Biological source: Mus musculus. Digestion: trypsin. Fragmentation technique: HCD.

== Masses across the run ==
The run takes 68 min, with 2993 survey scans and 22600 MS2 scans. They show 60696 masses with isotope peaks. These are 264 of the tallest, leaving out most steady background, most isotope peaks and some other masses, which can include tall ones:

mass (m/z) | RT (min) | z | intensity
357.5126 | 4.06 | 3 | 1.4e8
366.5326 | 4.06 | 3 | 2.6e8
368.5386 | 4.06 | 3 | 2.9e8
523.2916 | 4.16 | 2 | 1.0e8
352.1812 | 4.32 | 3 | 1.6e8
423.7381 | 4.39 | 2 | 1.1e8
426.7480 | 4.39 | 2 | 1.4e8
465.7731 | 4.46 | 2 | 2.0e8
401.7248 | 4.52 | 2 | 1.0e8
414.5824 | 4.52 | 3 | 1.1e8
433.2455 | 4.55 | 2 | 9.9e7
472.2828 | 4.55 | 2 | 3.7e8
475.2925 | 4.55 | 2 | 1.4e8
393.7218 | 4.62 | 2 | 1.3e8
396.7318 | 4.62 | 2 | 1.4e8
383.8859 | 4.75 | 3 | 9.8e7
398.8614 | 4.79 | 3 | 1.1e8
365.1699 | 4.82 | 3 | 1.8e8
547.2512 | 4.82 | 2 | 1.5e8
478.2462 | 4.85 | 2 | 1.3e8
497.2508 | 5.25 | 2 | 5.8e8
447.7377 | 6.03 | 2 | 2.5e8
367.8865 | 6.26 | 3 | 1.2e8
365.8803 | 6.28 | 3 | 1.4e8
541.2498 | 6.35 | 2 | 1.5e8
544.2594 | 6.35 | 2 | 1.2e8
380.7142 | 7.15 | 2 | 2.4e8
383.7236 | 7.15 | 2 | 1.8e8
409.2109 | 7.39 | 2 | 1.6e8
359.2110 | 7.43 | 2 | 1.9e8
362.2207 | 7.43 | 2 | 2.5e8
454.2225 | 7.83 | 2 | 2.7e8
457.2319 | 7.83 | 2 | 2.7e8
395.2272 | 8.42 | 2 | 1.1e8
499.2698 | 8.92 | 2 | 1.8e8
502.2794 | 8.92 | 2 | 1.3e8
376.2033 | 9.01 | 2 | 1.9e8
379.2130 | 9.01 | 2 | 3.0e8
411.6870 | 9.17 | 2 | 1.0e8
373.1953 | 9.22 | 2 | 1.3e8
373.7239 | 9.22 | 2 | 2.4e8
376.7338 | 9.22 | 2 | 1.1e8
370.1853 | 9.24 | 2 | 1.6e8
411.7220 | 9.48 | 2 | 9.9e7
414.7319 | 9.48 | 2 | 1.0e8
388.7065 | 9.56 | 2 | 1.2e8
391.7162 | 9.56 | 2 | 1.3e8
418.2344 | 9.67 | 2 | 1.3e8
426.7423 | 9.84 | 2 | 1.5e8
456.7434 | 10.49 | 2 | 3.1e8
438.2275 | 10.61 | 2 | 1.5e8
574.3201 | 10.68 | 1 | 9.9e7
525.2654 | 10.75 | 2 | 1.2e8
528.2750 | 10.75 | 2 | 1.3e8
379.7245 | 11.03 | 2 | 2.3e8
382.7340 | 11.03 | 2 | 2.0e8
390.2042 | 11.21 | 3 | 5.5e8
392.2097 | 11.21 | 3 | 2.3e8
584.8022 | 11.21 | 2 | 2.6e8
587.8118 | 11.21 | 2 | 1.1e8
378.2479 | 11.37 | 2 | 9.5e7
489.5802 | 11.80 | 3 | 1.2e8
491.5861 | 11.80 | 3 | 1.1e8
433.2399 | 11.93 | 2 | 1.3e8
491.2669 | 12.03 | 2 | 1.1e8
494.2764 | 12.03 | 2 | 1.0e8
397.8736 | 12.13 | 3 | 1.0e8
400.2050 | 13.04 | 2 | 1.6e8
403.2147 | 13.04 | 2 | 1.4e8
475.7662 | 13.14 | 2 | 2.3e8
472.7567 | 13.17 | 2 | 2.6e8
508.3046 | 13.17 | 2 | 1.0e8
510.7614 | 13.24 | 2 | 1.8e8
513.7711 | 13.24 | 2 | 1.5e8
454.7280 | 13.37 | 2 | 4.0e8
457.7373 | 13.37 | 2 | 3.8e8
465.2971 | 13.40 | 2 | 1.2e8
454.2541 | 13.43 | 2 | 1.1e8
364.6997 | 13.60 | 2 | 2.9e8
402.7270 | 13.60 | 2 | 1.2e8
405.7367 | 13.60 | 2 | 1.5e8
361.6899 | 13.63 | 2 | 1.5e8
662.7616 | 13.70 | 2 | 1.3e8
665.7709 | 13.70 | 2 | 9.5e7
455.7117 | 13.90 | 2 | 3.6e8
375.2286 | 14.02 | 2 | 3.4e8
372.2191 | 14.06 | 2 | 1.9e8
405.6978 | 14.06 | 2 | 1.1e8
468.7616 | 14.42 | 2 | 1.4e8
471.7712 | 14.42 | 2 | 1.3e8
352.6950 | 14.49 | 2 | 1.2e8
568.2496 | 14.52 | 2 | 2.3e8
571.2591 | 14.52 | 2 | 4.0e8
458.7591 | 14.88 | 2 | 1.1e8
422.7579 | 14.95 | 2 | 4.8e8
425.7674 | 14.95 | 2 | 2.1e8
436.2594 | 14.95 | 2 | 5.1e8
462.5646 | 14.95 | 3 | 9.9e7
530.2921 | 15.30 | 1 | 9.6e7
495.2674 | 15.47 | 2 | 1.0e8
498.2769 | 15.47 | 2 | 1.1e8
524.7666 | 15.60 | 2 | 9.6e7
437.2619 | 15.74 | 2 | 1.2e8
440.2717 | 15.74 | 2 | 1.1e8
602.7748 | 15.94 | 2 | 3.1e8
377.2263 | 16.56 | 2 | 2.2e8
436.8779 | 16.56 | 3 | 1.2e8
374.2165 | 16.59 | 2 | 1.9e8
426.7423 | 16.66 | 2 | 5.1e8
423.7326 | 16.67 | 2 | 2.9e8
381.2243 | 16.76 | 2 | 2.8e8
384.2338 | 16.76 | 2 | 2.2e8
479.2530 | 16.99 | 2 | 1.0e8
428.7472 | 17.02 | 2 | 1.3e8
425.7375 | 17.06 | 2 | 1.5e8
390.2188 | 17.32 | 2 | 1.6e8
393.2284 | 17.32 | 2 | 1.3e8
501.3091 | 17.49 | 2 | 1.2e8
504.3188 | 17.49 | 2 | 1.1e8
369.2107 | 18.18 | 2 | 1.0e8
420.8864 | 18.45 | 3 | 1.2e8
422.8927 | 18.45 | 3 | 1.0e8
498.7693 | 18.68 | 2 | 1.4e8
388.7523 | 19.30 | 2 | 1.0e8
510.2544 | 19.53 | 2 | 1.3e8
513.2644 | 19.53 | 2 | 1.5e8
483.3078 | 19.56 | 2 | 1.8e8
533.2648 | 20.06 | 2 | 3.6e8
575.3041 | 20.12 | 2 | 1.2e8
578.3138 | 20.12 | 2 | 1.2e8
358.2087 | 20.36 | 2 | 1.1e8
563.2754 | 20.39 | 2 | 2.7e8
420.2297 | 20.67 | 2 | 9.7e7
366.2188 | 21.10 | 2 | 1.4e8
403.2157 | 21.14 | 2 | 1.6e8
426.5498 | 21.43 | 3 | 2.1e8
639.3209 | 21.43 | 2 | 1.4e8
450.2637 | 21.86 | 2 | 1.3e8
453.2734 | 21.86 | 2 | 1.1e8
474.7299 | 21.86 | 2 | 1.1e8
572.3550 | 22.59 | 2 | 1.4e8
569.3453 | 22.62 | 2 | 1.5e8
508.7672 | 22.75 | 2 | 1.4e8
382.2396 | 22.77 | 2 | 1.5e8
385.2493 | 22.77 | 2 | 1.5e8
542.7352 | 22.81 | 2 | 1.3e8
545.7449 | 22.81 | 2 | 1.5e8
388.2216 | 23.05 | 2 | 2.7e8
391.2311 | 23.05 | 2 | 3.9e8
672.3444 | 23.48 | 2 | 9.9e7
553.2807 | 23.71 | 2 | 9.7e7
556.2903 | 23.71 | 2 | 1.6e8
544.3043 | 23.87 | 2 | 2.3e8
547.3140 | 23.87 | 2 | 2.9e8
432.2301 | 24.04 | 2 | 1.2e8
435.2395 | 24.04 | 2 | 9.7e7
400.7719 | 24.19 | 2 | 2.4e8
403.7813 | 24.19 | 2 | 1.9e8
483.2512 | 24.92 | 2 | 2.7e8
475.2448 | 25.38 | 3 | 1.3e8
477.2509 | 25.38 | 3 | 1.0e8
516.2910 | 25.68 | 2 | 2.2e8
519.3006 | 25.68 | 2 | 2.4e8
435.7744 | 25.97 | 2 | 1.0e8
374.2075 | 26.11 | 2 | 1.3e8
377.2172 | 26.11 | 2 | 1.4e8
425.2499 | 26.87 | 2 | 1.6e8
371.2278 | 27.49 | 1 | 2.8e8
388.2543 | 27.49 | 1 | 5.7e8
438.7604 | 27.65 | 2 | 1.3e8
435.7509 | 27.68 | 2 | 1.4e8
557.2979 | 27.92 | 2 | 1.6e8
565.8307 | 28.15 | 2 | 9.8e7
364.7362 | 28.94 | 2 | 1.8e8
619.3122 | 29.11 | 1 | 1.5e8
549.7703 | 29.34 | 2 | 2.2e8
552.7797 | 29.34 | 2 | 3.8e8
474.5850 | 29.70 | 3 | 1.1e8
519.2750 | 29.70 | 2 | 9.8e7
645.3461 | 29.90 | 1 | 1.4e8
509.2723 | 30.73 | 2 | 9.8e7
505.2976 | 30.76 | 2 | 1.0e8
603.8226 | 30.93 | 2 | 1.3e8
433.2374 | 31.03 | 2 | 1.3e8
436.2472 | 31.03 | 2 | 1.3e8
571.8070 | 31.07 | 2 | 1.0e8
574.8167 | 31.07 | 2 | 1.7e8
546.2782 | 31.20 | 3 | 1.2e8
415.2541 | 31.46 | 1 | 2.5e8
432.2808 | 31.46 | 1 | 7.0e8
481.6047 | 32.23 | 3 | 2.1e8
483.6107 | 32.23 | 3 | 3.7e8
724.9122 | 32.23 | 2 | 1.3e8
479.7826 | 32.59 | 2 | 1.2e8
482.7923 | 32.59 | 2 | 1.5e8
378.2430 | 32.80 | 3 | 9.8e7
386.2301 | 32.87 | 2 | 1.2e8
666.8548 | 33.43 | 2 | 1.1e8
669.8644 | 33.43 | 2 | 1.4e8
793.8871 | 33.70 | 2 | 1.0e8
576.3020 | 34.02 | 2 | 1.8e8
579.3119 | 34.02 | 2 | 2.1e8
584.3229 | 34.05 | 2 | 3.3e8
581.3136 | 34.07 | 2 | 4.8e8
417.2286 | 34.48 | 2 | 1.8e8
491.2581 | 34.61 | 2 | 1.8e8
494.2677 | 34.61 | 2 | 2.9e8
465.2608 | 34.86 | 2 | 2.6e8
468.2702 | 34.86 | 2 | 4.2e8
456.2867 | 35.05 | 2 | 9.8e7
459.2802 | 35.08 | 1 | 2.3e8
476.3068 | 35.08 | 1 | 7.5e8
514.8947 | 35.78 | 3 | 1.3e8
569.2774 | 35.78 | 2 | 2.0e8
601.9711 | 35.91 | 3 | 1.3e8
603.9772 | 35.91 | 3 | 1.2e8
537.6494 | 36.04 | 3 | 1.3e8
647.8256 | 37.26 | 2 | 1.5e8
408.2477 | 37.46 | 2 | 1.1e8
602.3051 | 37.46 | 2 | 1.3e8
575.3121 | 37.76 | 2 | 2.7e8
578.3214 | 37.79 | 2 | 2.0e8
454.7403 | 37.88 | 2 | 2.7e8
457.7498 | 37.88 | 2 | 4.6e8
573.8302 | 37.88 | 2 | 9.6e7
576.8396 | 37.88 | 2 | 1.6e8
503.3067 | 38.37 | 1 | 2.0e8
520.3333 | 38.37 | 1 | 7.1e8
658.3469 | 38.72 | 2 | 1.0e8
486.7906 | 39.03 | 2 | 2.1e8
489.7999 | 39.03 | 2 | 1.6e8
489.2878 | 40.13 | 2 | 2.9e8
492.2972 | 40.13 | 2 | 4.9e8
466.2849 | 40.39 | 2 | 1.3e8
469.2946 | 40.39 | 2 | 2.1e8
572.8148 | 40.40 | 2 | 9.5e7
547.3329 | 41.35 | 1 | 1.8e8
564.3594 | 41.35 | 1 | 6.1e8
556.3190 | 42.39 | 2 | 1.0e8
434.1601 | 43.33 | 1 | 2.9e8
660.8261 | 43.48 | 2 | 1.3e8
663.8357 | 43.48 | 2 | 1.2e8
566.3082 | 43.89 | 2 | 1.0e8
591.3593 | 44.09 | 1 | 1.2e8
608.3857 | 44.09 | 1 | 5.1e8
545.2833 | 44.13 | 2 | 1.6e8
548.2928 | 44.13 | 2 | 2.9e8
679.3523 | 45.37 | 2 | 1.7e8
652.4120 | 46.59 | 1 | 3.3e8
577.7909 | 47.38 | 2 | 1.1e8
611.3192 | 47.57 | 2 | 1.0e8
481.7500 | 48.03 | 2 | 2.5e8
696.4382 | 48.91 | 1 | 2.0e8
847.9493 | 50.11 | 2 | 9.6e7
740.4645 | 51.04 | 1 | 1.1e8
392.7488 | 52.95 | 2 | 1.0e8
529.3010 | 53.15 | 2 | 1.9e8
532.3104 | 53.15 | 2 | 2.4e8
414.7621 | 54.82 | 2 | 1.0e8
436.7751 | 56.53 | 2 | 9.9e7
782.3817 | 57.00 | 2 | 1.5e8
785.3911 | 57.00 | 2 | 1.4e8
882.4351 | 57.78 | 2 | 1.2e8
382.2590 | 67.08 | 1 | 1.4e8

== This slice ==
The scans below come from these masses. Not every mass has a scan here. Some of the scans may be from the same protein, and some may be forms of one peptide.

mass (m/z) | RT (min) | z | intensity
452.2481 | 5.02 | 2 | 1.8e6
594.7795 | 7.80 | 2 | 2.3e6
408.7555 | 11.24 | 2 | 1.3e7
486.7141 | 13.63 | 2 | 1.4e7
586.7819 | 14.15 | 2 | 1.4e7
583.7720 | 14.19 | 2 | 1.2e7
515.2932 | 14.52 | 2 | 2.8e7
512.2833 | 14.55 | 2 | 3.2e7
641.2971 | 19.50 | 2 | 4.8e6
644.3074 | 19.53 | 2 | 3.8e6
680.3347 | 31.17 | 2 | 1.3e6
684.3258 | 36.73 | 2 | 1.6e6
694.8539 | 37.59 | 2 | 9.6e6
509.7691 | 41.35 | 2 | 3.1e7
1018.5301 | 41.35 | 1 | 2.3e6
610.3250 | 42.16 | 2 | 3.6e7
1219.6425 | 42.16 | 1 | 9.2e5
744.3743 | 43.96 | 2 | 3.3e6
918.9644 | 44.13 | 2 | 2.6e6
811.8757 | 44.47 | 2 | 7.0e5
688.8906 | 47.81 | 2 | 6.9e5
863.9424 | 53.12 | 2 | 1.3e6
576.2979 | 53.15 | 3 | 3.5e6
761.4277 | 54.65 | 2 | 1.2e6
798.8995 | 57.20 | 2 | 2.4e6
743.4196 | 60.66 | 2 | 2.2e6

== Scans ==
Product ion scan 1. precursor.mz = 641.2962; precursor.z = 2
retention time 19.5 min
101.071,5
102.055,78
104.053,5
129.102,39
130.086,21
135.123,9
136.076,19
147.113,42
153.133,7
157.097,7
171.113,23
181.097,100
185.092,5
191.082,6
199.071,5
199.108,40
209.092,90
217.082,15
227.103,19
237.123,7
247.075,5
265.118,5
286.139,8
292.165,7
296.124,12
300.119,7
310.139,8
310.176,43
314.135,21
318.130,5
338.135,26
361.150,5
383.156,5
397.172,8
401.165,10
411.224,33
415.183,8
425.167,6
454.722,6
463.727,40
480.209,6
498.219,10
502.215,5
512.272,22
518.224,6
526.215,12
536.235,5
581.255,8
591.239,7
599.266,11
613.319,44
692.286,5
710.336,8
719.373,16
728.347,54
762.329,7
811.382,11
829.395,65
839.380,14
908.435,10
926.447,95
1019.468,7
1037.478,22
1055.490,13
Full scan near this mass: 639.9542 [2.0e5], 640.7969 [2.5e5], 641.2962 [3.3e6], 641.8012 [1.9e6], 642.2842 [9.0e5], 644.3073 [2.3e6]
Identified fragments: 147.113 [y1], 310.176 [y2], 411.224 [y3], 512.272 [y4], 613.319 [y5], 728.347 [y6], 829.395 [y7], 926.447 [y8], 463.727 [y8²⁺], 1055.490 [y9], 227.103 [b2], 129.102 [y1-H2O], 130.086 [y1-NH3], 292.165 [y2-H2O], 710.336 [y6-H2O], 811.382 [y7-H2O], 908.435 [y8-H2O], 454.722 [y8-H2O²⁺], 1037.478 [y9-H2O], 209.092 [b2-H2O], 338.135 [b3-H2O], 536.235 [b5-H2O], 102.055 [a1], 199.108 [a2], 199.071 [internal TD-H2O], 217.082 [internal TD], 237.123 [internal TY-CO], 265.118 [internal TY], 296.124 [internal PTD-H2O], 300.119 [internal TDT-H2O], 314.135 [internal PTD], 318.130 [internal TDT], 415.183 [internal PTDT], 136.076 [imm. Y]
Proposed sequence: EPEPTDTTTYK
Certainty: 0.99
Source protein: NADH dehydrogenase (Ubiquinone) flavoprotein 3 (Ndufv3, Q91WP8)

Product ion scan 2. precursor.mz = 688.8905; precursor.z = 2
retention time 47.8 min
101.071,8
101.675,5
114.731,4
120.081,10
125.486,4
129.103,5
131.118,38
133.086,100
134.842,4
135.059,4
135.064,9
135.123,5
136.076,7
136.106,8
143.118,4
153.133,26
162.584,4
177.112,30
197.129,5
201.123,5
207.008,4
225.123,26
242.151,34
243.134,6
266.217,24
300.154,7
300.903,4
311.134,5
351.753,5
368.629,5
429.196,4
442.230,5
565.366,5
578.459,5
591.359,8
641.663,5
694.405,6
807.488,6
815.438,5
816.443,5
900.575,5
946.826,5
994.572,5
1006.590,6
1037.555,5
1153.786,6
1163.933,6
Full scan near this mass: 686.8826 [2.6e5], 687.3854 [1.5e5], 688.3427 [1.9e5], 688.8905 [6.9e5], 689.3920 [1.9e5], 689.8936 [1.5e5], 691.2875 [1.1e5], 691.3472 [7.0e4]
Identified fragments: 153.133 [y1], 266.217 [y2], 565.366 [y5], 694.405 [y6], 807.488 [y7], 1006.590 [y9], 242.151 [b2], 442.230 [b4], 135.123 [y1-H2O], 136.106 [y1-NH3], 225.123 [b2-NH3], 300.154 [internal LAD], 429.196 [internal ELAD], 101.071 [imm. Q]
Proposed sequence: LQEAQLELADIK[Label:13C(6)]
Certainty: 0.99
Source protein: Protein phosphatase 1 regulatory subunit 12B (Ppp1r12b, Q8BG95)

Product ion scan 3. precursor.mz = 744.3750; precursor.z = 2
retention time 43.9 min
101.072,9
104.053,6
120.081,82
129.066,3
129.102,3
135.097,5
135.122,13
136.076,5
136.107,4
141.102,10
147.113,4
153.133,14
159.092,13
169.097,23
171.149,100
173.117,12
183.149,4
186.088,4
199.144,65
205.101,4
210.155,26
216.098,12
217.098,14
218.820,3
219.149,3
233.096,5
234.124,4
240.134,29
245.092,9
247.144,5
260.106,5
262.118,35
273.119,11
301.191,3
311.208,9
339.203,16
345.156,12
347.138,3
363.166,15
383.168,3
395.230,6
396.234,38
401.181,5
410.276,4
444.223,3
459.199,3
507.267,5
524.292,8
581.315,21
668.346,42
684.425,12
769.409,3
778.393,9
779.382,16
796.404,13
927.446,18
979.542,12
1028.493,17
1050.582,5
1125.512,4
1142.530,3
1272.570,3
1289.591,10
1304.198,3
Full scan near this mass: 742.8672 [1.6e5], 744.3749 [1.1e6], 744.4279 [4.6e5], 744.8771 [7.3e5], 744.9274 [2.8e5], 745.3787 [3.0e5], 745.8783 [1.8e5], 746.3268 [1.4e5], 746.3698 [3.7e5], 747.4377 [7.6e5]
Identified fragments: 153.133 [y1], 210.155 [y2], 396.234 [y3], 524.292 [y4], 581.315 [y5], 668.346 [y6], 796.404 [y7], 927.446 [y8], 1028.493 [y9], 1142.530 [y10], 199.144 [b2], 135.122 [y1-H2O], 136.107 [y1-NH3], 507.267 [y4-NH3], 778.393 [y7-H2O], 779.382 [y7-NH3], 1125.512 [y10-NH3], 1272.570 [y11-NH3], 171.149 [a2], 186.088 [internal GQ], 205.101 [internal TM-CO], 216.098 [internal NT], 219.149 [internal VF-CO], 233.096 [internal TM], 234.124 [internal FN-CO], 247.144 [internal VF], 260.106 [internal MQ], 262.118 [internal FN], 273.119 [internal QSG], 345.156 [internal FNT-H2O], 347.138 [internal NTM], 363.166 [internal FNT], 401.181 [internal QSGQ], 459.199 [internal SGQW], 101.072 [imm. Q], 104.053 [imm. M], 120.081 [imm. F], 159.092 [imm. W]
Proposed sequence: VVFNTMQSGQWGK[Label:13C(6)]
Certainty: 0.99
Source protein: Galectin-4 (Lgals4, Q8K419)

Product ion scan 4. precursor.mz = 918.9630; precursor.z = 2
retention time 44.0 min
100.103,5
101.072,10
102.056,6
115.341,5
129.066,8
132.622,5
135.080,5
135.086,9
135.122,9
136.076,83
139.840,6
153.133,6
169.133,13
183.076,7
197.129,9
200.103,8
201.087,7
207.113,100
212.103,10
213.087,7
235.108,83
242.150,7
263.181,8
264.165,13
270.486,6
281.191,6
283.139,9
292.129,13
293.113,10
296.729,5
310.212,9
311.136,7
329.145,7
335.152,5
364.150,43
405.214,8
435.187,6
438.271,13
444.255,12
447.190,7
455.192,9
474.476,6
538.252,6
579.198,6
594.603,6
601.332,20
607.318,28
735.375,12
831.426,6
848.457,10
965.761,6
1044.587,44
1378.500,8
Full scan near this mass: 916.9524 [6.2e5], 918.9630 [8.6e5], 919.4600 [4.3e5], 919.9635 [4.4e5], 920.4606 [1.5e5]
Identified fragments: 153.133 [y1], 281.191 [y2], 444.255 [y3], 607.318 [y4], 735.375 [y5], 848.457 [y6], 1044.587 [y8], 235.108 [b2], 364.150 [b3], 435.187 [b4], 135.122 [y1-H2O], 263.181 [y2-H2O], 264.165 [y2-NH3], 831.426 [y6-NH3], 207.113 [a2], 169.133 [internal PV-CO], 183.076 [internal EA-H2O], 197.129 [internal PV], 200.103 [internal AQ], 201.087 [internal EA], 242.150 [internal LQ], 292.129 [internal QY], 293.113 [internal YE], 310.212 [internal PVL], 311.136 [internal EAQ-H2O], 329.145 [internal EAQ], 405.214 [internal LQY], 438.271 [internal PVLQ], 455.192 [internal QYY], 601.332 [internal PVLQY], 101.072 [imm. Q], 102.056 [imm. E], 136.076 [imm. Y]
Proposed sequence: AYEAQTEPVLQYYQK[Label:13C(6)]
Certainty: 0.99
Source protein: GTP:AMP phosphotransferase AK3, mitochondrial (Ak3, Q9WTP7)

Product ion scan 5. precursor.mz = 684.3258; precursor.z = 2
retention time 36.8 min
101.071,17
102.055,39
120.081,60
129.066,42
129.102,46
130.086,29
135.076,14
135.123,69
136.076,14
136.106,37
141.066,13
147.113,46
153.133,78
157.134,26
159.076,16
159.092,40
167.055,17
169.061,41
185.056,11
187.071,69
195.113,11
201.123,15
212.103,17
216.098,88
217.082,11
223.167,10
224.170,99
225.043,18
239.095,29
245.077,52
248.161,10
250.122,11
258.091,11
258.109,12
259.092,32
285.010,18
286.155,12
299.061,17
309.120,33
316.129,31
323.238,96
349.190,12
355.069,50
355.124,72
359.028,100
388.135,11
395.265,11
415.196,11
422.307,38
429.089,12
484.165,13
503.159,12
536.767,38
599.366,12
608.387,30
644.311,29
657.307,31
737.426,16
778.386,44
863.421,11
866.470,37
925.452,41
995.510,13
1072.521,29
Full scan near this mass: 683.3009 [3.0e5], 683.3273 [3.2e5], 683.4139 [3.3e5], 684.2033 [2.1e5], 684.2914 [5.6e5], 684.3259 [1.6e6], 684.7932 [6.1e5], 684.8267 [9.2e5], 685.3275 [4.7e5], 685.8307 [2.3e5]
Identified fragments: 153.133 [y1], 224.170 [y2], 323.238 [y3], 422.307 [y4], 608.387 [y5], 737.426 [y6], 866.470 [y7], 995.510 [y8], 187.071 [b2], 258.109 [b3], 135.123 [y1-H2O], 136.106 [y1-NH3], 169.061 [b2-H2O], 355.124 [b4-H2O], 484.165 [b5-H2O], 102.055 [a1], 159.076 [a2], 388.135 [internal EEE], 415.196 [internal EWV], 503.159 [internal DEEE], 159.092 [imm. W]
Proposed sequence: EGADEEEWVVAK[Label:13C(6)]
Certainty: 0.99
Source protein: EH domain-containing protein 4 (Ehd4, Q9EQP2)

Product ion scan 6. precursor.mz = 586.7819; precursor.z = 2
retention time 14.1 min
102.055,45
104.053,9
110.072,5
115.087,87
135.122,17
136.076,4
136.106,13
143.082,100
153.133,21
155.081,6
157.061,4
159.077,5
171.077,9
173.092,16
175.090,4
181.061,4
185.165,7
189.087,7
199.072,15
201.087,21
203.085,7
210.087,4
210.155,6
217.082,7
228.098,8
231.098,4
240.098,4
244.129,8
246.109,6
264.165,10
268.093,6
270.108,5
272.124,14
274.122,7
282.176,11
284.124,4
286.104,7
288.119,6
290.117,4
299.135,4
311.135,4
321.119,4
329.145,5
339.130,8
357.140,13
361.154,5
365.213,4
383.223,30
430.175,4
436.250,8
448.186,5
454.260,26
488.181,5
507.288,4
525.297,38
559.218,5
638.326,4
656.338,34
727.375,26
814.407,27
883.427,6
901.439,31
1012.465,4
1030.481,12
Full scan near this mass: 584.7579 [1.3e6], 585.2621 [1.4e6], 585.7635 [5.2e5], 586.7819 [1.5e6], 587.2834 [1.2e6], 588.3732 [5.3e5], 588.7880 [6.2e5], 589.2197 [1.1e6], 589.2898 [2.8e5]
Identified fragments: 153.133 [y1], 282.176 [y2], 383.223 [y3], 454.260 [y4], 525.297 [y5], 656.338 [y6], 727.375 [y7], 814.407 [y8], 901.439 [y9], 1030.481 [y10], 143.082 [b2], 272.124 [b3], 135.122 [y1-H2O], 136.106 [y1-NH3], 264.165 [y2-H2O], 365.213 [y3-H2O], 436.250 [y4-H2O], 507.288 [y5-H2O], 638.326 [y6-H2O], 883.427 [y9-H2O], 1012.465 [y10-H2O], 115.087 [a2], 244.129 [a3], 155.081 [internal AT-H2O], 159.077 [internal SA], 173.092 [internal AT], 175.090 [internal AM-CO], 189.087 [internal ES-CO], 199.072 [internal ES-H2O], 201.087 [internal AE], 203.085 [internal AM], 217.082 [internal ES], 228.098 [internal SSA-H2O], 231.098 [internal TE], 246.109 [internal SSA], 270.108 [internal AES-H2O], 274.122 [internal AMA], 288.119 [internal AES], 290.117 [internal SAM], 361.154 [internal SAMA], 102.055 [imm. E], 104.053 [imm. M]
Proposed sequence: AAESSAMAATEK[Label:13C(6)]
Certainty: 0.99
Source protein: NADH dehydrogenase [ubiquinone] 1 alpha subcomplex subunit 7 (Ndufa7, Q9Z1P6)

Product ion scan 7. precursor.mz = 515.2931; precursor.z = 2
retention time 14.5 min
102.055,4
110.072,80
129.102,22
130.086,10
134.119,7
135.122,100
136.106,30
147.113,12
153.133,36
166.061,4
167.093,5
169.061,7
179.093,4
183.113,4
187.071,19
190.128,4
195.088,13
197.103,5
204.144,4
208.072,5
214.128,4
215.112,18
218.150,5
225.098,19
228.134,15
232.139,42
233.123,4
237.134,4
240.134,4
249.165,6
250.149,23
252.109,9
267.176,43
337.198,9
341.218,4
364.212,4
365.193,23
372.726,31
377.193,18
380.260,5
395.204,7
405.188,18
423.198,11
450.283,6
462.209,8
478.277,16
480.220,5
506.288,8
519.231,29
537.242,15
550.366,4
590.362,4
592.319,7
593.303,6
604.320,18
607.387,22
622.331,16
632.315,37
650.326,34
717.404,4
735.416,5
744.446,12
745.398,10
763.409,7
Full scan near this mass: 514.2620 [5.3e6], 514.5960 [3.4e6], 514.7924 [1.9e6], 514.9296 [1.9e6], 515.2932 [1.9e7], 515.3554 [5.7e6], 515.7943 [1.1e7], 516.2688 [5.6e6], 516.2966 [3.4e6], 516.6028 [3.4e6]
Identified fragments: 153.133 [y1], 267.176 [y2], 380.260 [y3], 550.366 [y5], 607.387 [y6], 744.446 [y7], 372.726 [y7²⁺], 187.071 [b2], 423.198 [b4], 480.220 [b5], 537.242 [b6], 650.326 [b7], 763.409 [b8], 135.122 [y1-H2O], 136.106 [y1-NH3], 249.165 [y2-H2O], 250.149 [y2-NH3], 590.362 [y6-NH3], 364.212 [y7-NH3²⁺], 169.061 [b2-H2O], 405.188 [b4-H2O], 462.209 [b5-H2O], 519.231 [b6-H2O], 632.315 [b7-H2O], 745.398 [b8-H2O], 102.055 [a1], 395.204 [a4], 622.331 [a7], 735.416 [a8], 506.288 [precursor-H2O²⁺], 167.093 [internal HG-CO], 195.088 [internal HG], 228.134 [internal IN], 237.134 [internal VH], 252.109 [internal HGG], 341.218 [internal LIN], 365.193 [internal HGGL], 110.072 [imm. H]
Proposed sequence: EGVHGGLINK[Label:13C(6)]
Certainty: 0.99
Source protein: Profilin-1 (Pfn1, P62962)

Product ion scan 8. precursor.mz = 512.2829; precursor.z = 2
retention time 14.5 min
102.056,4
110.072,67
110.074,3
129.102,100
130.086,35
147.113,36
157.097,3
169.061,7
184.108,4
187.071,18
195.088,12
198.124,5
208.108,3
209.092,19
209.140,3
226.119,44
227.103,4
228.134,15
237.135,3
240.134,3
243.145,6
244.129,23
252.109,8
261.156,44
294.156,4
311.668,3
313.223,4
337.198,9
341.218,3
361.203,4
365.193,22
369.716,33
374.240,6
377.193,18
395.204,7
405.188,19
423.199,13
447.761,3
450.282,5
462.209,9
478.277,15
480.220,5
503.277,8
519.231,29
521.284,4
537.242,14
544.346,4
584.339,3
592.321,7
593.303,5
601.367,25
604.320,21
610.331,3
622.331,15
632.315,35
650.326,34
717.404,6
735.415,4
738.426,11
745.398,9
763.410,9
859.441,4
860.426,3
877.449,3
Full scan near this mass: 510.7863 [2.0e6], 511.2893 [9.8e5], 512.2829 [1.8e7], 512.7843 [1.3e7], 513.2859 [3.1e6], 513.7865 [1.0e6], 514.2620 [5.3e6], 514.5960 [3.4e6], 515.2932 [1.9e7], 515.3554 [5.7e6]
Against scan 7, this peptide measures about 6.02 Da lighter. Shared peaks include scan 7's b2, b4, b5, b6, b7 and b8. Shifted by that mass: scan 7's y1 to 147.113, y2 to 261.156, y3 to 374.240, y5 to 544.346, y6 to 601.367.
Identified fragments: 147.113 [y1], 261.156 [y2], 374.240 [y3], 544.346 [y5], 601.367 [y6], 738.426 [y7], 369.716 [y7²⁺], 447.761 [y9²⁺], 187.071 [b2], 423.199 [b4], 480.220 [b5], 537.242 [b6], 650.326 [b7], 763.410 [b8], 877.449 [b9], 129.102 [y1-H2O], 130.086 [y1-NH3], 243.145 [y2-H2O], 244.129 [y2-NH3], 584.339 [y6-NH3], 361.203 [y7-NH3²⁺], 169.061 [b2-H2O], 405.188 [b4-H2O], 462.209 [b5-H2O], 519.231 [b6-H2O], 632.315 [b7-H2O], 745.398 [b8-H2O], 859.441 [b9-H2O], 860.426 [b9-NH3], 102.056 [a1], 395.204 [a4], 622.331 [a7], 735.415 [a8], 503.277 [precursor-H2O²⁺], 157.097 [internal GV], 195.088 [internal HG], 209.140 [internal VH-CO], 228.134 [internal IN], 237.135 [internal VH], 252.109 [internal HGG], 294.156 [internal GVH], 341.218 [internal LIN], 365.193 [internal HGGL], 110.072 [imm. H]
Proposed sequence: EGVHGGLINK
Certainty: 0.99
Source protein: Profilin-1 (Pfn1, P62962)

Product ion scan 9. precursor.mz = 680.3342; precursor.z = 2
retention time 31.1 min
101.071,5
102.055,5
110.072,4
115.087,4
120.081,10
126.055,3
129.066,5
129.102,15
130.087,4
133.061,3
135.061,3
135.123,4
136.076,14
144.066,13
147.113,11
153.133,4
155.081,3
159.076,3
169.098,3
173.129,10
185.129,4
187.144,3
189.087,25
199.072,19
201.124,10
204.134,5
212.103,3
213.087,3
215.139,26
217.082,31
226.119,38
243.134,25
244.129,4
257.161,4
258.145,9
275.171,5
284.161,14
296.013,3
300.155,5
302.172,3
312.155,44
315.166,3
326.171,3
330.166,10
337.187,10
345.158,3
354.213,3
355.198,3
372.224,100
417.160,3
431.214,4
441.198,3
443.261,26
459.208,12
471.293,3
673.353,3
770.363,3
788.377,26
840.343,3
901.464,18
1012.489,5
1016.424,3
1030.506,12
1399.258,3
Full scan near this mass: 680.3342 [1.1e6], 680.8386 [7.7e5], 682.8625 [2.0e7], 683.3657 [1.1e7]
Identified fragments: 147.113 [y1], 275.171 [y2], 372.224 [y3], 443.261 [y4], 673.353 [y6], 901.464 [y8], 1030.506 [y9], 217.082 [b2], 330.166 [b3], 459.208 [b4], 129.102 [y1-H2O], 130.087 [y1-NH3], 257.161 [y2-H2O], 258.145 [y2-NH3], 354.213 [y3-H2O], 355.198 [y3-NH3], 1012.489 [y9-H2O], 199.072 [b2-H2O], 312.155 [b3-H2O], 441.198 [b4-H2O], 770.363 [b7-H2O], 189.087 [a2], 302.172 [a3], 431.214 [a4], 169.098 [internal AP], 187.144 [internal TI-CO], 215.139 [internal TI], 226.119 [internal PQ], 243.134 [internal IE], 417.160 [internal DTEA], 101.071 [imm. Q], 102.055 [imm. E]
Proposed sequence: DTIEIDTEAPQK
Certainty: 0.99
Source protein: Sodium/glucose cotransporter 1 (Slc5a1, Q8C3K6)

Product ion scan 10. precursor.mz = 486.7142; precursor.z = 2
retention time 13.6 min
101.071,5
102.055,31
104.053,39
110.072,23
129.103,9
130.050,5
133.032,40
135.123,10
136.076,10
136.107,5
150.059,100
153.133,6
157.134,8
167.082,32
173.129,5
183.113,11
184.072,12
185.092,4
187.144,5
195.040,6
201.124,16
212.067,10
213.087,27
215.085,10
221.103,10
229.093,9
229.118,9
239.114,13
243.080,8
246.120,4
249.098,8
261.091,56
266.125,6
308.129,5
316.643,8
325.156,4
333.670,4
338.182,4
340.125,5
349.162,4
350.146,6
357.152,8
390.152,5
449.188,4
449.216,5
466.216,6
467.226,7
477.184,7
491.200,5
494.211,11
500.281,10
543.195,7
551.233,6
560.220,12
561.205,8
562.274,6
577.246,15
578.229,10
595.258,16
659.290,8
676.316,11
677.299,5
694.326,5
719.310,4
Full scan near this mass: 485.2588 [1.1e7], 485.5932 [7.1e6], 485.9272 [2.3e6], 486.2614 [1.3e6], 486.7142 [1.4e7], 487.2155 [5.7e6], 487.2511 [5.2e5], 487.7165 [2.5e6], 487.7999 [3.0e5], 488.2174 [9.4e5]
Identified fragments: 150.059 [y1], 229.093 [b2], 357.152 [b3], 494.211 [b4], 595.258 [b5], 694.326 [b6], 261.091 [y2-H2O], 212.067 [b2-NH3], 340.125 [b3-NH3], 477.184 [b4-NH3], 577.246 [b5-H2O], 578.229 [b5-NH3], 676.316 [b6-H2O], 677.299 [b6-NH3], 466.216 [a4], 173.129 [internal TV-CO], 183.113 [internal TV-H2O], 201.124 [internal TV], 221.103 [internal HT-H2O], 229.118 [internal VE], 239.114 [internal HT], 266.125 [internal QH], 338.182 [internal HTV], 467.226 [internal HTVE], 101.071 [imm. Q], 102.055 [imm. E], 104.053 [imm. M], 110.072 [imm. H]
Proposed sequence: NNQHTVEM
Certainty: 0.99
Source protein: Carbonic anhydrase 4 (Ca4, Q64444)

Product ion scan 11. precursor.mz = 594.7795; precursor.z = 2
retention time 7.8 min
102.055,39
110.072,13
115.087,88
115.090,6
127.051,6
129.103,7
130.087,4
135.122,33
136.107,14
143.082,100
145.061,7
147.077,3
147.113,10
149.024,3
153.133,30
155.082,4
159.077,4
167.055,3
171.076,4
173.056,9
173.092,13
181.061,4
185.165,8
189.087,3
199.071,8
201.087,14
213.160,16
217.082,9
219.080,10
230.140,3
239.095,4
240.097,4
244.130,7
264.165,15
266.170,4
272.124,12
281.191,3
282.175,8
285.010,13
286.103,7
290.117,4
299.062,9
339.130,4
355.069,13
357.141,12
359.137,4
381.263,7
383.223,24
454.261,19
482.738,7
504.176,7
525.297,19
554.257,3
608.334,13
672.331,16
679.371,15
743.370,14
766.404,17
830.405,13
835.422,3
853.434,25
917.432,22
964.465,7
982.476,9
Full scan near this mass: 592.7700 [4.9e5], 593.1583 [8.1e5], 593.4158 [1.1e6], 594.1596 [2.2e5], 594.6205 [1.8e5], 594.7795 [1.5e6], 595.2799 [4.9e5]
Compared with scan 6, the neutral mass is about 16.00 Da heavier. The peaks in common include that scan's b2, b3, y1, y2, y3, y4 and y5. Shifted by that mass: scan 6's y6 to 672.331, y7 to 743.370, y8 to 830.405, y9 to 917.432.
Identified fragments: 153.133 [y1], 282.175 [y2], 383.223 [y3], 454.261 [y4], 525.297 [y5], 672.331 [y6], 743.370 [y7], 830.405 [y8], 917.432 [y9], 143.082 [b2], 272.124 [b3], 135.122 [y1-H2O], 136.107 [y1-NH3], 264.165 [y2-H2O], 608.334 [y6-CH4SO], 679.371 [y7-CH4SO], 766.404 [y8-CH4SO], 853.434 [y9-CH4SO], 982.476 [y10-CH4SO], 115.087 [a2], 244.130 [a3], 155.082 [internal AT-H2O], 159.077 [internal SA], 173.092 [internal AT], 189.087 [internal ES-CO], 199.071 [internal ES-H2O], 201.087 [internal AE], 217.082 [internal ES], 219.080 [internal AM[Oxidation]], 290.117 [internal AM[Oxidation]A], 102.055 [imm. E]
Proposed sequence: AAESSAM[Oxidation]AATEK[Label:13C(6)]
Certainty: 0.99
Source protein: NADH dehydrogenase [ubiquinone] 1 alpha subcomplex subunit 7 (Ndufa7, Q9Z1P6)

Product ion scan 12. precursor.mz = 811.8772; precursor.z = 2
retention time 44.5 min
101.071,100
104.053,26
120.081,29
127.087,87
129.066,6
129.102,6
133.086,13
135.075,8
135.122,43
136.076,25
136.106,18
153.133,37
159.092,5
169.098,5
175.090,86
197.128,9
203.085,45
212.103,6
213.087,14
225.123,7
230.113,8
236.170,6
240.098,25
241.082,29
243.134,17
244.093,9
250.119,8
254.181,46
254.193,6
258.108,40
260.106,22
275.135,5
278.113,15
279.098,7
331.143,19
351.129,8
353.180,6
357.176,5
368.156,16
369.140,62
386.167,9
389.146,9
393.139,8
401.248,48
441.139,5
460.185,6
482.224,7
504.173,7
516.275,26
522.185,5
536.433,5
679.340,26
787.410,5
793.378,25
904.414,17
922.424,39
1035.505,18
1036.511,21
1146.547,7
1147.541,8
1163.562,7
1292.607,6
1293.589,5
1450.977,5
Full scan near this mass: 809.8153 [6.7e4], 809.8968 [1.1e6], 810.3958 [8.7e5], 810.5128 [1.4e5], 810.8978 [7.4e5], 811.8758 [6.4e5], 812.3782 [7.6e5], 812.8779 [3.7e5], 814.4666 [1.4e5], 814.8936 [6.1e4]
Identified fragments: 153.133 [y1], 254.181 [y2], 401.248 [y3], 516.275 [y4], 679.340 [y5], 793.378 [y6], 922.424 [y7], 1035.505 [y8], 1163.562 [y9], 1292.607 [y10], 203.085 [b2], 331.143 [b3], 460.185 [b4], 135.122 [y1-H2O], 136.106 [y1-NH3], 236.170 [y2-H2O], 904.414 [y7-H2O], 1146.547 [y9-NH3], 175.090 [a2], 225.123 [internal LE-H2O], 230.113 [internal QE-CO], 240.098 [internal QE-H2O], 243.134 [internal LE], 244.093 [internal EN], 250.119 [internal NY-CO], 258.108 [internal QE], 260.106 [internal MQ], 278.113 [internal NY], 279.098 [internal YD], 357.176 [internal LEN], 368.156 [internal QEQ-H2O], 386.167 [internal QEQ], 389.146 [internal MQE], 393.139 [internal NYD], 522.185 [internal ENYD], 101.071 [imm. Q], 104.053 [imm. M], 120.081 [imm. F], 136.076 [imm. Y], 1036.511 [y8 13C], 1147.541 [y9-NH3 13C]
Proposed sequence: AMQEQLENYDFTK[Label:13C(6)]
Certainty: 0.99
Source protein: EH domain-containing protein 4 (Ehd4, Q9EQP2)

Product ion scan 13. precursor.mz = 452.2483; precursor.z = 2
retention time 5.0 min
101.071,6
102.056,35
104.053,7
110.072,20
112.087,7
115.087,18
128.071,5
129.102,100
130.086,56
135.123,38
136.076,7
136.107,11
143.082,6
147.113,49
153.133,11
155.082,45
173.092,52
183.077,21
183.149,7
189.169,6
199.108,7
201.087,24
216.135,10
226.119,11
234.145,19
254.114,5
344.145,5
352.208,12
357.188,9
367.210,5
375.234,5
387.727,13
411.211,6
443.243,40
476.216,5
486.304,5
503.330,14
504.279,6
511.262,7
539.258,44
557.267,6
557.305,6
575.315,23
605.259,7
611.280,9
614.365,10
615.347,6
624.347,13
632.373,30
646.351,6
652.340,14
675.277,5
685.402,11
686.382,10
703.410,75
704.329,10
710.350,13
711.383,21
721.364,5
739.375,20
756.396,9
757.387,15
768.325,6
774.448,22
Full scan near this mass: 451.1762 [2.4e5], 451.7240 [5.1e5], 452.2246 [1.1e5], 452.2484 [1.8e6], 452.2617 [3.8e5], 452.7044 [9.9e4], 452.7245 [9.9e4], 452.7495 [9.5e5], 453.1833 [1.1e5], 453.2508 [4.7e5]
Identified fragments: 147.113 [y1], 234.145 [y2], 503.330 [y4], 632.373 [y5], 703.410 [y6], 352.208 [y6²⁺], 774.448 [y7], 387.727 [y7²⁺], 201.087 [b2], 557.267 [b5], 757.387 [b7], 129.102 [y1-H2O], 130.086 [y1-NH3], 216.135 [y2-H2O], 486.304 [y4-NH3], 614.365 [y5-H2O], 615.347 [y5-NH3], 685.402 [y6-H2O], 686.382 [y6-NH3], 183.077 [b2-H2O], 254.114 [b3-H2O], 539.258 [b5-H2O], 652.340 [b6-H2O], 739.375 [b7-H2O], 102.056 [a1], 173.092 [a2], 443.243 [precursor-H2O²⁺], 115.087 [internal AA-CO], 143.082 [internal AA], 357.188 [internal AER], 112.087 [imm. R-NH3]
Proposed sequence: EAAERLSK
Certainty: 0.99
Source protein: Regulation of nuclear pre-mRNA domain-containing protein 1B (Rprd1b, Q9CSU0)

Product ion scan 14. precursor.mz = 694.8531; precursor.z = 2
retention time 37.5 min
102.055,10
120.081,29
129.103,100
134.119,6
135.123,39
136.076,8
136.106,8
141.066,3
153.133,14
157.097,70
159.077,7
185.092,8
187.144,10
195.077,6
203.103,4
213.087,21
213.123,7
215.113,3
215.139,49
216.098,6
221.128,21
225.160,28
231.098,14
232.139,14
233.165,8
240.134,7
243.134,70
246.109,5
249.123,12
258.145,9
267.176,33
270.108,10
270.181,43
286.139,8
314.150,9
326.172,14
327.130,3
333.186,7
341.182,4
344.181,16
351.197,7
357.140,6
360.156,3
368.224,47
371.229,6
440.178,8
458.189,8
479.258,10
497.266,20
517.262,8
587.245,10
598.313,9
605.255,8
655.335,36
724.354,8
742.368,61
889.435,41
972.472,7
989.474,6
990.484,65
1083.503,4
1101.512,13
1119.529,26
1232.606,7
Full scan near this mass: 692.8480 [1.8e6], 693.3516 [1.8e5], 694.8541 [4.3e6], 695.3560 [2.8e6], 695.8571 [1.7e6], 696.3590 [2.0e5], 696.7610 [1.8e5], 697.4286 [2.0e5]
Identified fragments: 153.133 [y1], 267.176 [y2], 368.224 [y3], 497.266 [y4], 598.313 [y5], 655.335 [y6], 742.368 [y7], 889.435 [y8], 990.484 [y9], 1119.529 [y10], 1232.606 [y11], 157.097 [b2], 270.181 [b3], 135.123 [y1-H2O], 136.106 [y1-NH3], 351.197 [y3-NH3], 479.258 [y4-H2O], 724.354 [y7-H2O], 972.472 [y9-H2O], 1101.512 [y10-H2O], 129.103 [a2], 141.066 [internal GT-H2O], 159.077 [internal GT], 203.103 [internal ET-CO], 213.087 [internal ET-H2O], 215.139 [internal LE-CO], 216.098 [internal TN], 221.128 [internal TF-CO], 231.098 [internal ET], 243.134 [internal LE], 246.109 [internal SGT], 249.123 [internal TF], 326.172 [internal LET-H2O], 344.181 [internal LET], 102.055 [imm. E], 120.081 [imm. F]
Proposed sequence: GVLETFSGTETNK[Label:13C(6)]
Certainty: 0.99
Source protein: GTP:AMP phosphotransferase AK3, mitochondrial (Ak3, Q9WTP7)

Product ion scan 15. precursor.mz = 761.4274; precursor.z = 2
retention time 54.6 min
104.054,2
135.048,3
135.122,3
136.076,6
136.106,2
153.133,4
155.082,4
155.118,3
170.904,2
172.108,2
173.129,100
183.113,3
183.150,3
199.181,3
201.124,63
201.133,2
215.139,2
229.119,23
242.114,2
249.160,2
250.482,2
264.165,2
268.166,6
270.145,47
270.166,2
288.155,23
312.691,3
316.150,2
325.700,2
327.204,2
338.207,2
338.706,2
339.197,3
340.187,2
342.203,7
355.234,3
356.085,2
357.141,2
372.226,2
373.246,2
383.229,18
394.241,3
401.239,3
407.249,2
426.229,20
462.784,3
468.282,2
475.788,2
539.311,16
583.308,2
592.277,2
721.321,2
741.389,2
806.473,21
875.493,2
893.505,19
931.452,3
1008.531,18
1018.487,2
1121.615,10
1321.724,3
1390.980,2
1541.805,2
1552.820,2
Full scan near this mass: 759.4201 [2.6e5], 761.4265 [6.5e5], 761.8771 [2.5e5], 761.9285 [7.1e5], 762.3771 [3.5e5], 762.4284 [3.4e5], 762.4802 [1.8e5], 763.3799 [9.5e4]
Identified fragments: 153.133 [y1], 339.197 [y3], 426.229 [y4], 539.311 [y5], 806.473 [y8], 893.505 [y9], 1008.531 [y10], 1121.615 [y11], 1321.724 [y13], 201.124 [b2], 288.155 [b3], 401.239 [b4], 135.122 [y1-H2O], 136.106 [y1-NH3], 264.165 [y2-H2O], 875.493 [y9-H2O], 183.113 [b2-H2O], 270.145 [b3-H2O], 383.229 [b4-H2O], 173.129 [a2], 373.246 [a4], 155.082 [internal PG], 229.119 [internal ID], 242.114 [internal SPG], 268.166 [internal PGI], 316.150 [internal IDS], 342.203 [internal IID], 357.141 [internal DSPG], 468.282 [internal PGILS]
Proposed sequence: SISIIDSPGILSGEK[Label:13C(6)]
Certainty: 0.99
Source protein: EH domain-containing protein 4 (Ehd4, Q9EQP2)

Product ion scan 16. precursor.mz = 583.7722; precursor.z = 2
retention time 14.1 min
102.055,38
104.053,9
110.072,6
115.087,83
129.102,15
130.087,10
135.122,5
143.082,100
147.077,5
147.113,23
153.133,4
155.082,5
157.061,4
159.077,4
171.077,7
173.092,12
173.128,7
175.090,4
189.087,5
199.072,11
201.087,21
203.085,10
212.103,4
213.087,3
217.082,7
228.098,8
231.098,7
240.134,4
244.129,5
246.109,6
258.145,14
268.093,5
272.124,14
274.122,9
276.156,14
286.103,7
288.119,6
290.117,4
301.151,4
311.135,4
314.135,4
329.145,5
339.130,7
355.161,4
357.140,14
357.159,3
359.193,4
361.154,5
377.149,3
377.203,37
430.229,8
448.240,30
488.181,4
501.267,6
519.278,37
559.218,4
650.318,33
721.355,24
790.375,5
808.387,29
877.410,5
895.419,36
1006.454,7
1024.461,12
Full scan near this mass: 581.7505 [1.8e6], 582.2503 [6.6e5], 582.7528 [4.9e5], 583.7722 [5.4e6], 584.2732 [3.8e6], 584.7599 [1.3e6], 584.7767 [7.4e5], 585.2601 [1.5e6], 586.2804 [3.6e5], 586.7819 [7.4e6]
Against scan 6, the neutral mass is about 6.02 Da lighter. Shared peaks include that scan's b2 and b3. Shifted by that mass: that scan's y1 to 147.113, y2 to 276.156, y3 to 377.203, y4 to 448.240, y5 to 519.278.
Identified fragments: 147.113 [y1], 276.156 [y2], 377.203 [y3], 448.240 [y4], 519.278 [y5], 650.318 [y6], 721.355 [y7], 808.387 [y8], 895.419 [y9], 1024.461 [y10], 143.082 [b2], 272.124 [b3], 129.102 [y1-H2O], 130.087 [y1-NH3], 258.145 [y2-H2O], 359.193 [y3-H2O], 430.229 [y4-H2O], 501.267 [y5-H2O], 790.375 [y8-H2O], 877.410 [y9-H2O], 1006.454 [y10-H2O], 115.087 [a2], 244.129 [a3], 155.082 [internal AT-H2O], 159.077 [internal SA], 173.092 [internal AT], 175.090 [internal AM-CO], 189.087 [internal ES-CO], 199.072 [internal ES-H2O], 201.087 [internal AE], 203.085 [internal AM], 213.087 [internal TE-H2O], 217.082 [internal ES], 228.098 [internal SSA-H2O], 231.098 [internal TE], 246.109 [internal SSA], 274.122 [internal AMA], 288.119 [internal AES], 290.117 [internal SAM], 361.154 [internal SAMA], 377.149 [internal SSAM], 102.055 [imm. E], 104.053 [imm. M]
Proposed sequence: AAESSAMAATEK
Certainty: 0.99
Source protein: NADH dehydrogenase [ubiquinone] 1 alpha subcomplex subunit 7 (Ndufa7, Q9Z1P6)

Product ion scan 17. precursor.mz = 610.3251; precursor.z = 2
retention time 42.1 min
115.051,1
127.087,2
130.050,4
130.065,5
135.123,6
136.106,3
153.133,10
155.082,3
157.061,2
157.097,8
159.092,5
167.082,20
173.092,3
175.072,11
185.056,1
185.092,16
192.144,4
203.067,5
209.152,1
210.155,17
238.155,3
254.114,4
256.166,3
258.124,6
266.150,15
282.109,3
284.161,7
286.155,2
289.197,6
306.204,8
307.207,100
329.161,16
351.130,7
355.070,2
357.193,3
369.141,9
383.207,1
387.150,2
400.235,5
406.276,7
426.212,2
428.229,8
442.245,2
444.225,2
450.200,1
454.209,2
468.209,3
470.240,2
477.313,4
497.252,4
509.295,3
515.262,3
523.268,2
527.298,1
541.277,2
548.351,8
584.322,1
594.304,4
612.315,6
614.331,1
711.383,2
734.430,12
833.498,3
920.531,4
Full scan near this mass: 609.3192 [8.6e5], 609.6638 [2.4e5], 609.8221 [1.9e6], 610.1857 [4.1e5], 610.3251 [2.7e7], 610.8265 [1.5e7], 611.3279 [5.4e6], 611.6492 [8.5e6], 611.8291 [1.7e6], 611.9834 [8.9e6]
Identified fragments: 153.133 [y1], 210.155 [y2], 307.207 [y3], 406.276 [y4], 477.313 [y5], 548.351 [y6], 734.430 [y7], 833.498 [y8], 920.531 [y9], 509.295 [y10²⁺], 203.067 [b2], 387.150 [b4], 135.123 [y1-H2O], 136.106 [y1-NH3], 192.144 [y2-H2O], 289.197 [y3-H2O], 185.056 [b2-H2O], 282.109 [b3-H2O], 369.141 [b4-H2O], 468.209 [b5-H2O], 175.072 [a2], 127.087 [internal PG-CO], 155.082 [internal PG], 157.097 [internal SP-CO], 167.082 [internal SP-H2O], 185.092 [internal SP], 258.124 [internal WA], 266.150 [internal PSV-H2O], 284.161 [internal PSV], 286.155 [internal VW], 329.161 [internal WAA], 357.193 [internal VWA], 428.229 [internal VWAA], 444.225 [internal SVWA], 470.240 [internal PSVW], 541.277 [internal PSVWA], 612.315 [internal PSVWAA], 159.092 [imm. W]
Proposed sequence: DSPSVWAAVPGK[Label:13C(6)]
Certainty: 0.99
Source protein: Profilin-1 (Pfn1, P62962)

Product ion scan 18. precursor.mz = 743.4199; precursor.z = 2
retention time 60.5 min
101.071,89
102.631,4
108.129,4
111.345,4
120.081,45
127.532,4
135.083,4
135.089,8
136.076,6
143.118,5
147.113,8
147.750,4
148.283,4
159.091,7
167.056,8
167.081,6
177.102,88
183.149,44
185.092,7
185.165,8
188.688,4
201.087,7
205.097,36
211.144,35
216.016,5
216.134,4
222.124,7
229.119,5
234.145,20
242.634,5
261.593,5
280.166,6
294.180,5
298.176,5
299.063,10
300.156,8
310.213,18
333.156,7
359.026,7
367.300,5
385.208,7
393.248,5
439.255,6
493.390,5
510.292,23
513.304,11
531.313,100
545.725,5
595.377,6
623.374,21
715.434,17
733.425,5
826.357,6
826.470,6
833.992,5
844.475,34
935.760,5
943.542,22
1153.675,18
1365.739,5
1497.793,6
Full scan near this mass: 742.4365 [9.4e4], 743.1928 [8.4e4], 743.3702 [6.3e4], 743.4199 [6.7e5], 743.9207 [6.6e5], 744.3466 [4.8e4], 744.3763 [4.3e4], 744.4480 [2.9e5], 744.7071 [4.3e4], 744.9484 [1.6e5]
Identified fragments: 147.113 [y1], 234.145 [y2], 531.313 [y5], 715.434 [y7], 844.475 [y8], 943.542 [y9], 1153.675 [y11], 205.097 [b2], 333.156 [b3], 216.134 [y2-H2O], 513.304 [y5-H2O], 826.470 [y8-H2O], 177.102 [a2], 167.081 [internal PS-H2O], 183.149 [internal PL-CO], 185.092 [internal PS], 201.087 [internal EA], 211.144 [internal PL], 229.119 [internal VE], 280.166 [internal LPS-H2O], 298.176 [internal LPS], 300.156 [internal VEA], 310.213 [internal PLV], 385.208 [internal PSIS], 439.255 [internal PLVE], 510.292 [internal PLVEA], 623.374 [internal PLVEAL], 101.071 [imm. Q], 120.081 [imm. F]
Proposed sequence: GFQPLVEALPSISK
Certainty: 0.99
Source protein: Carbonic anhydrase 4 (Ca4, Q64444)

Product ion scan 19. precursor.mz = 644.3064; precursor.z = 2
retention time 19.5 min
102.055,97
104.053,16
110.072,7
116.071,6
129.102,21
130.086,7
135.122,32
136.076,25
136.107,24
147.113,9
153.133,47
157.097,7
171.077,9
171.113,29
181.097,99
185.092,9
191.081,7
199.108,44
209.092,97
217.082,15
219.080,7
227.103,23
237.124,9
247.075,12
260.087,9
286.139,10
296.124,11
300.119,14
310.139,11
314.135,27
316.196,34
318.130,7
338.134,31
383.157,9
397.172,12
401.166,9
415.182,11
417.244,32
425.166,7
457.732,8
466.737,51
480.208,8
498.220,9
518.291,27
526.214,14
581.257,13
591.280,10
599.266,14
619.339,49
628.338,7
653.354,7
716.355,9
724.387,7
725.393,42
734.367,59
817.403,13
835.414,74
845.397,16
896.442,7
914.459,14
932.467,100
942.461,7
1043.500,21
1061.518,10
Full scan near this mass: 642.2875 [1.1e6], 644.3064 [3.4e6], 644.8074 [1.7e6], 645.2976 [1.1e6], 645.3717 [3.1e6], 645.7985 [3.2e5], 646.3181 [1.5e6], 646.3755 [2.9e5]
Relative to scan 1, the neutral mass is about 6.02 Da heavier. Recurring here: scan 1's b2. Moved by the same mass: scan 1's y1 to 153.133, y2 to 316.196, y3 to 417.244, y4 to 518.291, y5 to 619.339.
Identified fragments: 153.133 [y1], 316.196 [y2], 417.244 [y3], 518.291 [y4], 619.339 [y5], 734.367 [y6], 835.414 [y7], 932.467 [y8], 466.737 [y8²⁺], 1061.518 [y9], 227.103 [b2], 135.122 [y1-H2O], 136.107 [y1-NH3], 716.355 [y6-H2O], 817.403 [y7-H2O], 914.459 [y8-H2O], 457.732 [y8-H2O²⁺], 1043.500 [y9-H2O], 209.092 [b2-H2O], 338.134 [b3-H2O], 102.055 [a1], 199.108 [a2], 217.082 [internal TD], 296.124 [internal PTD-H2O], 300.119 [internal TDT-H2O], 314.135 [internal PTD], 318.130 [internal TDT], 415.182 [internal PTDT], 136.076 [imm. Y]
Proposed sequence: EPEPTDTTTYK[Label:13C(6)]
Certainty: 0.99
Source protein: NADH dehydrogenase (Ubiquinone) flavoprotein 3 (Ndufv3, Q91WP8)

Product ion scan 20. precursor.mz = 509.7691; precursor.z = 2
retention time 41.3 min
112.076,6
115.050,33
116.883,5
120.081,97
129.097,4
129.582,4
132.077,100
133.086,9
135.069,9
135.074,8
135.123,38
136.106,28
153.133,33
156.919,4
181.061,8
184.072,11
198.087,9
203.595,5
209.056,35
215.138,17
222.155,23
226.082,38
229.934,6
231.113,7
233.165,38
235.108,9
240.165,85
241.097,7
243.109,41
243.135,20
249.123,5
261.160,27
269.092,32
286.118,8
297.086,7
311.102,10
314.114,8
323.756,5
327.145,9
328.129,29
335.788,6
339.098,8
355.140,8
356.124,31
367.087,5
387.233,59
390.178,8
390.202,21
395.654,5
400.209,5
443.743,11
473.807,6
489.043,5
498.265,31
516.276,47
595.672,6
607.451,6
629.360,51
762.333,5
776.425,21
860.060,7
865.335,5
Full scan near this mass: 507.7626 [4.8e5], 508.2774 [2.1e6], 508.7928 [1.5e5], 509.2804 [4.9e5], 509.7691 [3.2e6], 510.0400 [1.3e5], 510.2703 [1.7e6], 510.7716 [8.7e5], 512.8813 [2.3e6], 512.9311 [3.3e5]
Identified fragments: 153.133 [y1], 240.165 [y2], 387.233 [y3], 516.276 [y4], 629.360 [y5], 776.425 [y6], 243.109 [b2], 390.178 [b3], 135.123 [y1-H2O], 136.106 [y1-NH3], 222.155 [y2-H2O], 498.265 [y4-H2O], 443.743 [y7-H2O²⁺], 226.082 [b2-NH3], 215.138 [internal LE-CO], 233.165 [internal FL-CO], 235.108 [internal FS], 243.135 [internal LE], 261.160 [internal FL], 390.202 [internal FLE], 120.081 [imm. F]
Proposed sequence: NQFLEFSK[Label:13C(6)]
Certainty: 0.99
Source protein: Carbonic anhydrase 4 (Ca4, Q64444)

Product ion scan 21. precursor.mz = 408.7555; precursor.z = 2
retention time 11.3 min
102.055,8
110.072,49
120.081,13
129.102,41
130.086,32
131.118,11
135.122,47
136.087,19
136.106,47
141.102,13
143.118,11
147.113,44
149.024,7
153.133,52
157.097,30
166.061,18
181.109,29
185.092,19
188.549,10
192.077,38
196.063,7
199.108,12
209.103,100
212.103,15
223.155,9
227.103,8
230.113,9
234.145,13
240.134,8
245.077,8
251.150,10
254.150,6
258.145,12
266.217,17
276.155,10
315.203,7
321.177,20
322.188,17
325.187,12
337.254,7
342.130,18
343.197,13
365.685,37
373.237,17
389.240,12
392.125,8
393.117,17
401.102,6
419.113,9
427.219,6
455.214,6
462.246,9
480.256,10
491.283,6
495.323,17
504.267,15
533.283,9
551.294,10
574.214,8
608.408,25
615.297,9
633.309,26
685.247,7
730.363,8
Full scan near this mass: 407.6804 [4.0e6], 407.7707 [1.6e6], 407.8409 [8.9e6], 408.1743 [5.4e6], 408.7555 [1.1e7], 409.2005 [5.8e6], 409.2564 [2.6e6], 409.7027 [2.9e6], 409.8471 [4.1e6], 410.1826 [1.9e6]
Identified fragments: 153.133 [y1], 266.217 [y2], 337.254 [y3], 495.323 [y5], 608.408 [y6], 373.237 [y7²⁺], 209.103 [b2], 322.188 [b3], 480.256 [b5], 551.294 [b6], 135.122 [y1-H2O], 136.106 [y1-NH3], 462.246 [b5-H2O], 533.283 [b6-H2O], 181.109 [a2], 212.103 [internal GTA-H2O], 230.113 [internal GTA], 343.197 [internal LGTA], 110.072 [imm. H]
Proposed sequence: AHLGTALK[Label:13C(6)]
Certainty: 0.99
Source protein: Small ribosomal subunit protein uS12 (Rps23, P62267)

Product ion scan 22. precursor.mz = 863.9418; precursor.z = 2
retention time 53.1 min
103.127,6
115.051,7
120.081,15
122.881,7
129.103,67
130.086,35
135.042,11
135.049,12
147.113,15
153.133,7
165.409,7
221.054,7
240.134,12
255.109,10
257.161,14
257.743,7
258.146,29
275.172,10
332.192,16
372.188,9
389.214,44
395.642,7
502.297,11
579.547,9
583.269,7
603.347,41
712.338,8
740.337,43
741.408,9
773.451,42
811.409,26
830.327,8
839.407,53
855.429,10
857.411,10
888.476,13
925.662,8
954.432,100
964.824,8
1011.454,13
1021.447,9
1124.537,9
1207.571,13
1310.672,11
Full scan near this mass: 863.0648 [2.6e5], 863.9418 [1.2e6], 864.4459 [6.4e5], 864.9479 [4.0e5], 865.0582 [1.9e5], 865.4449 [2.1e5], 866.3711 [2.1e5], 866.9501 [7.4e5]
Identified fragments: 147.113 [y1], 275.172 [y2], 332.192 [y3], 389.214 [y4], 502.297 [y5], 603.347 [y6], 773.451 [y8], 888.476 [y9], 740.337 [b6], 839.407 [b7], 954.432 [b8], 1011.454 [b9], 1124.537 [b10], 129.103 [y1-H2O], 130.086 [y1-NH3], 257.161 [y2-H2O], 258.146 [y2-NH3], 372.188 [y4-NH3], 255.109 [b2-NH3], 1207.571 [b11-H2O], 712.338 [a6], 811.409 [a7], 855.429 [precursor-NH3²⁺], 115.051 [internal GG], 120.081 [imm. F]
Proposed sequence: DRSSFFVN[Deamidated]GLTLGGQK
Certainty: 0.99
Source protein: Profilin-1 (Pfn1, P62962)

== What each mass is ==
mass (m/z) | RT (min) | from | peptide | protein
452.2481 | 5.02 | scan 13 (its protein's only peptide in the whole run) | EAAERLSK | Rprd1b (rests on one peptide)
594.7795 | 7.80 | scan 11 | AAESSAM[Oxidation]AATEK[Label:13C(6)] | Ndufa7
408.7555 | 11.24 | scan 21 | AHLGTALK[Label:13C(6)] | Rps23
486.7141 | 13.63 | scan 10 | NNQHTVEM | Ca4
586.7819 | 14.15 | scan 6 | AAESSAMAATEK[Label:13C(6)] | Ndufa7
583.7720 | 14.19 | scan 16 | AAESSAMAATEK | Ndufa7
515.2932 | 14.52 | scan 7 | EGVHGGLINK[Label:13C(6)] | Pfn1
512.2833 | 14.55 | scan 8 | EGVHGGLINK | Pfn1
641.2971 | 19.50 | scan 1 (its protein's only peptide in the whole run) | EPEPTDTTTYK | Ndufv3 (rests on one peptide)
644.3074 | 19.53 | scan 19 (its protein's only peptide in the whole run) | EPEPTDTTTYK[Label:13C(6)] | Ndufv3 (rests on one peptide)
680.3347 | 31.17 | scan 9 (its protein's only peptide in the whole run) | DTIEIDTEAPQK | Slc5a1 (rests on one peptide)
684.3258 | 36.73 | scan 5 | EGADEEEWVVAK[Label:13C(6)] | Ehd4
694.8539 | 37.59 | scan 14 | GVLETFSGTETNK[Label:13C(6)] | Ak3
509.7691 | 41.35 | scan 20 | NQFLEFSK[Label:13C(6)] | Ca4
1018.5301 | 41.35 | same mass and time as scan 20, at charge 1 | NQFLEFSK[Label:13C(6)] | Ca4
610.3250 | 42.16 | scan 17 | DSPSVWAAVPGK[Label:13C(6)] | Pfn1
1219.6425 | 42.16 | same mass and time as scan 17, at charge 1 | DSPSVWAAVPGK[Label:13C(6)] | Pfn1
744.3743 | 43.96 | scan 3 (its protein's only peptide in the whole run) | VVFNTMQSGQWGK[Label:13C(6)] | Lgals4 (rests on one peptide)
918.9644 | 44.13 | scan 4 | AYEAQTEPVLQYYQK[Label:13C(6)] | Ak3
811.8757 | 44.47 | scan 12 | AMQEQLENYDFTK[Label:13C(6)] | Ehd4
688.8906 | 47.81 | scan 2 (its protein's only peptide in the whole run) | LQEAQLELADIK[Label:13C(6)] | Ppp1r12b (rests on one peptide)
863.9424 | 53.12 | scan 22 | DRSSFFVN[Deamidated]GLTLGGQK | Pfn1
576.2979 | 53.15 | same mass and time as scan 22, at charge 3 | DRSSFFVN[Deamidated]GLTLGGQK | Pfn1
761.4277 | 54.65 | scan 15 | SISIIDSPGILSGEK[Label:13C(6)] | Ehd4
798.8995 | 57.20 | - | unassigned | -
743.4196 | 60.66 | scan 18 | GFQPLVEALPSISK | Ca4

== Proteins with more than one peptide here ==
- Scans 4 and 14: 2 peptides of GTP:AMP phosphotransferase AK3, mitochondrial (Ak3, Q9WTP7). These scans cover residues 175-189 and 191-203 of its 227 residues.
- Scans 5, 12 and 15: 3 peptides of EH domain-containing protein 4 (Ehd4, Q9EQP2). These scans cover residues 151-165, 361-373 and 435-446 of its 541 residues.
- Scans 7, 8, 17 and 22: 3 peptides of Profilin-1 (Pfn1, P62962). These scans cover residues 27-38, 55-70 and 117-126 of its 140 residues.
- Scans 10, 18 and 20: 3 peptides of Carbonic anhydrase 4 (Ca4, Q64444). These scans cover residues 84-91, 172-185 and 240-247 of its 305 residues.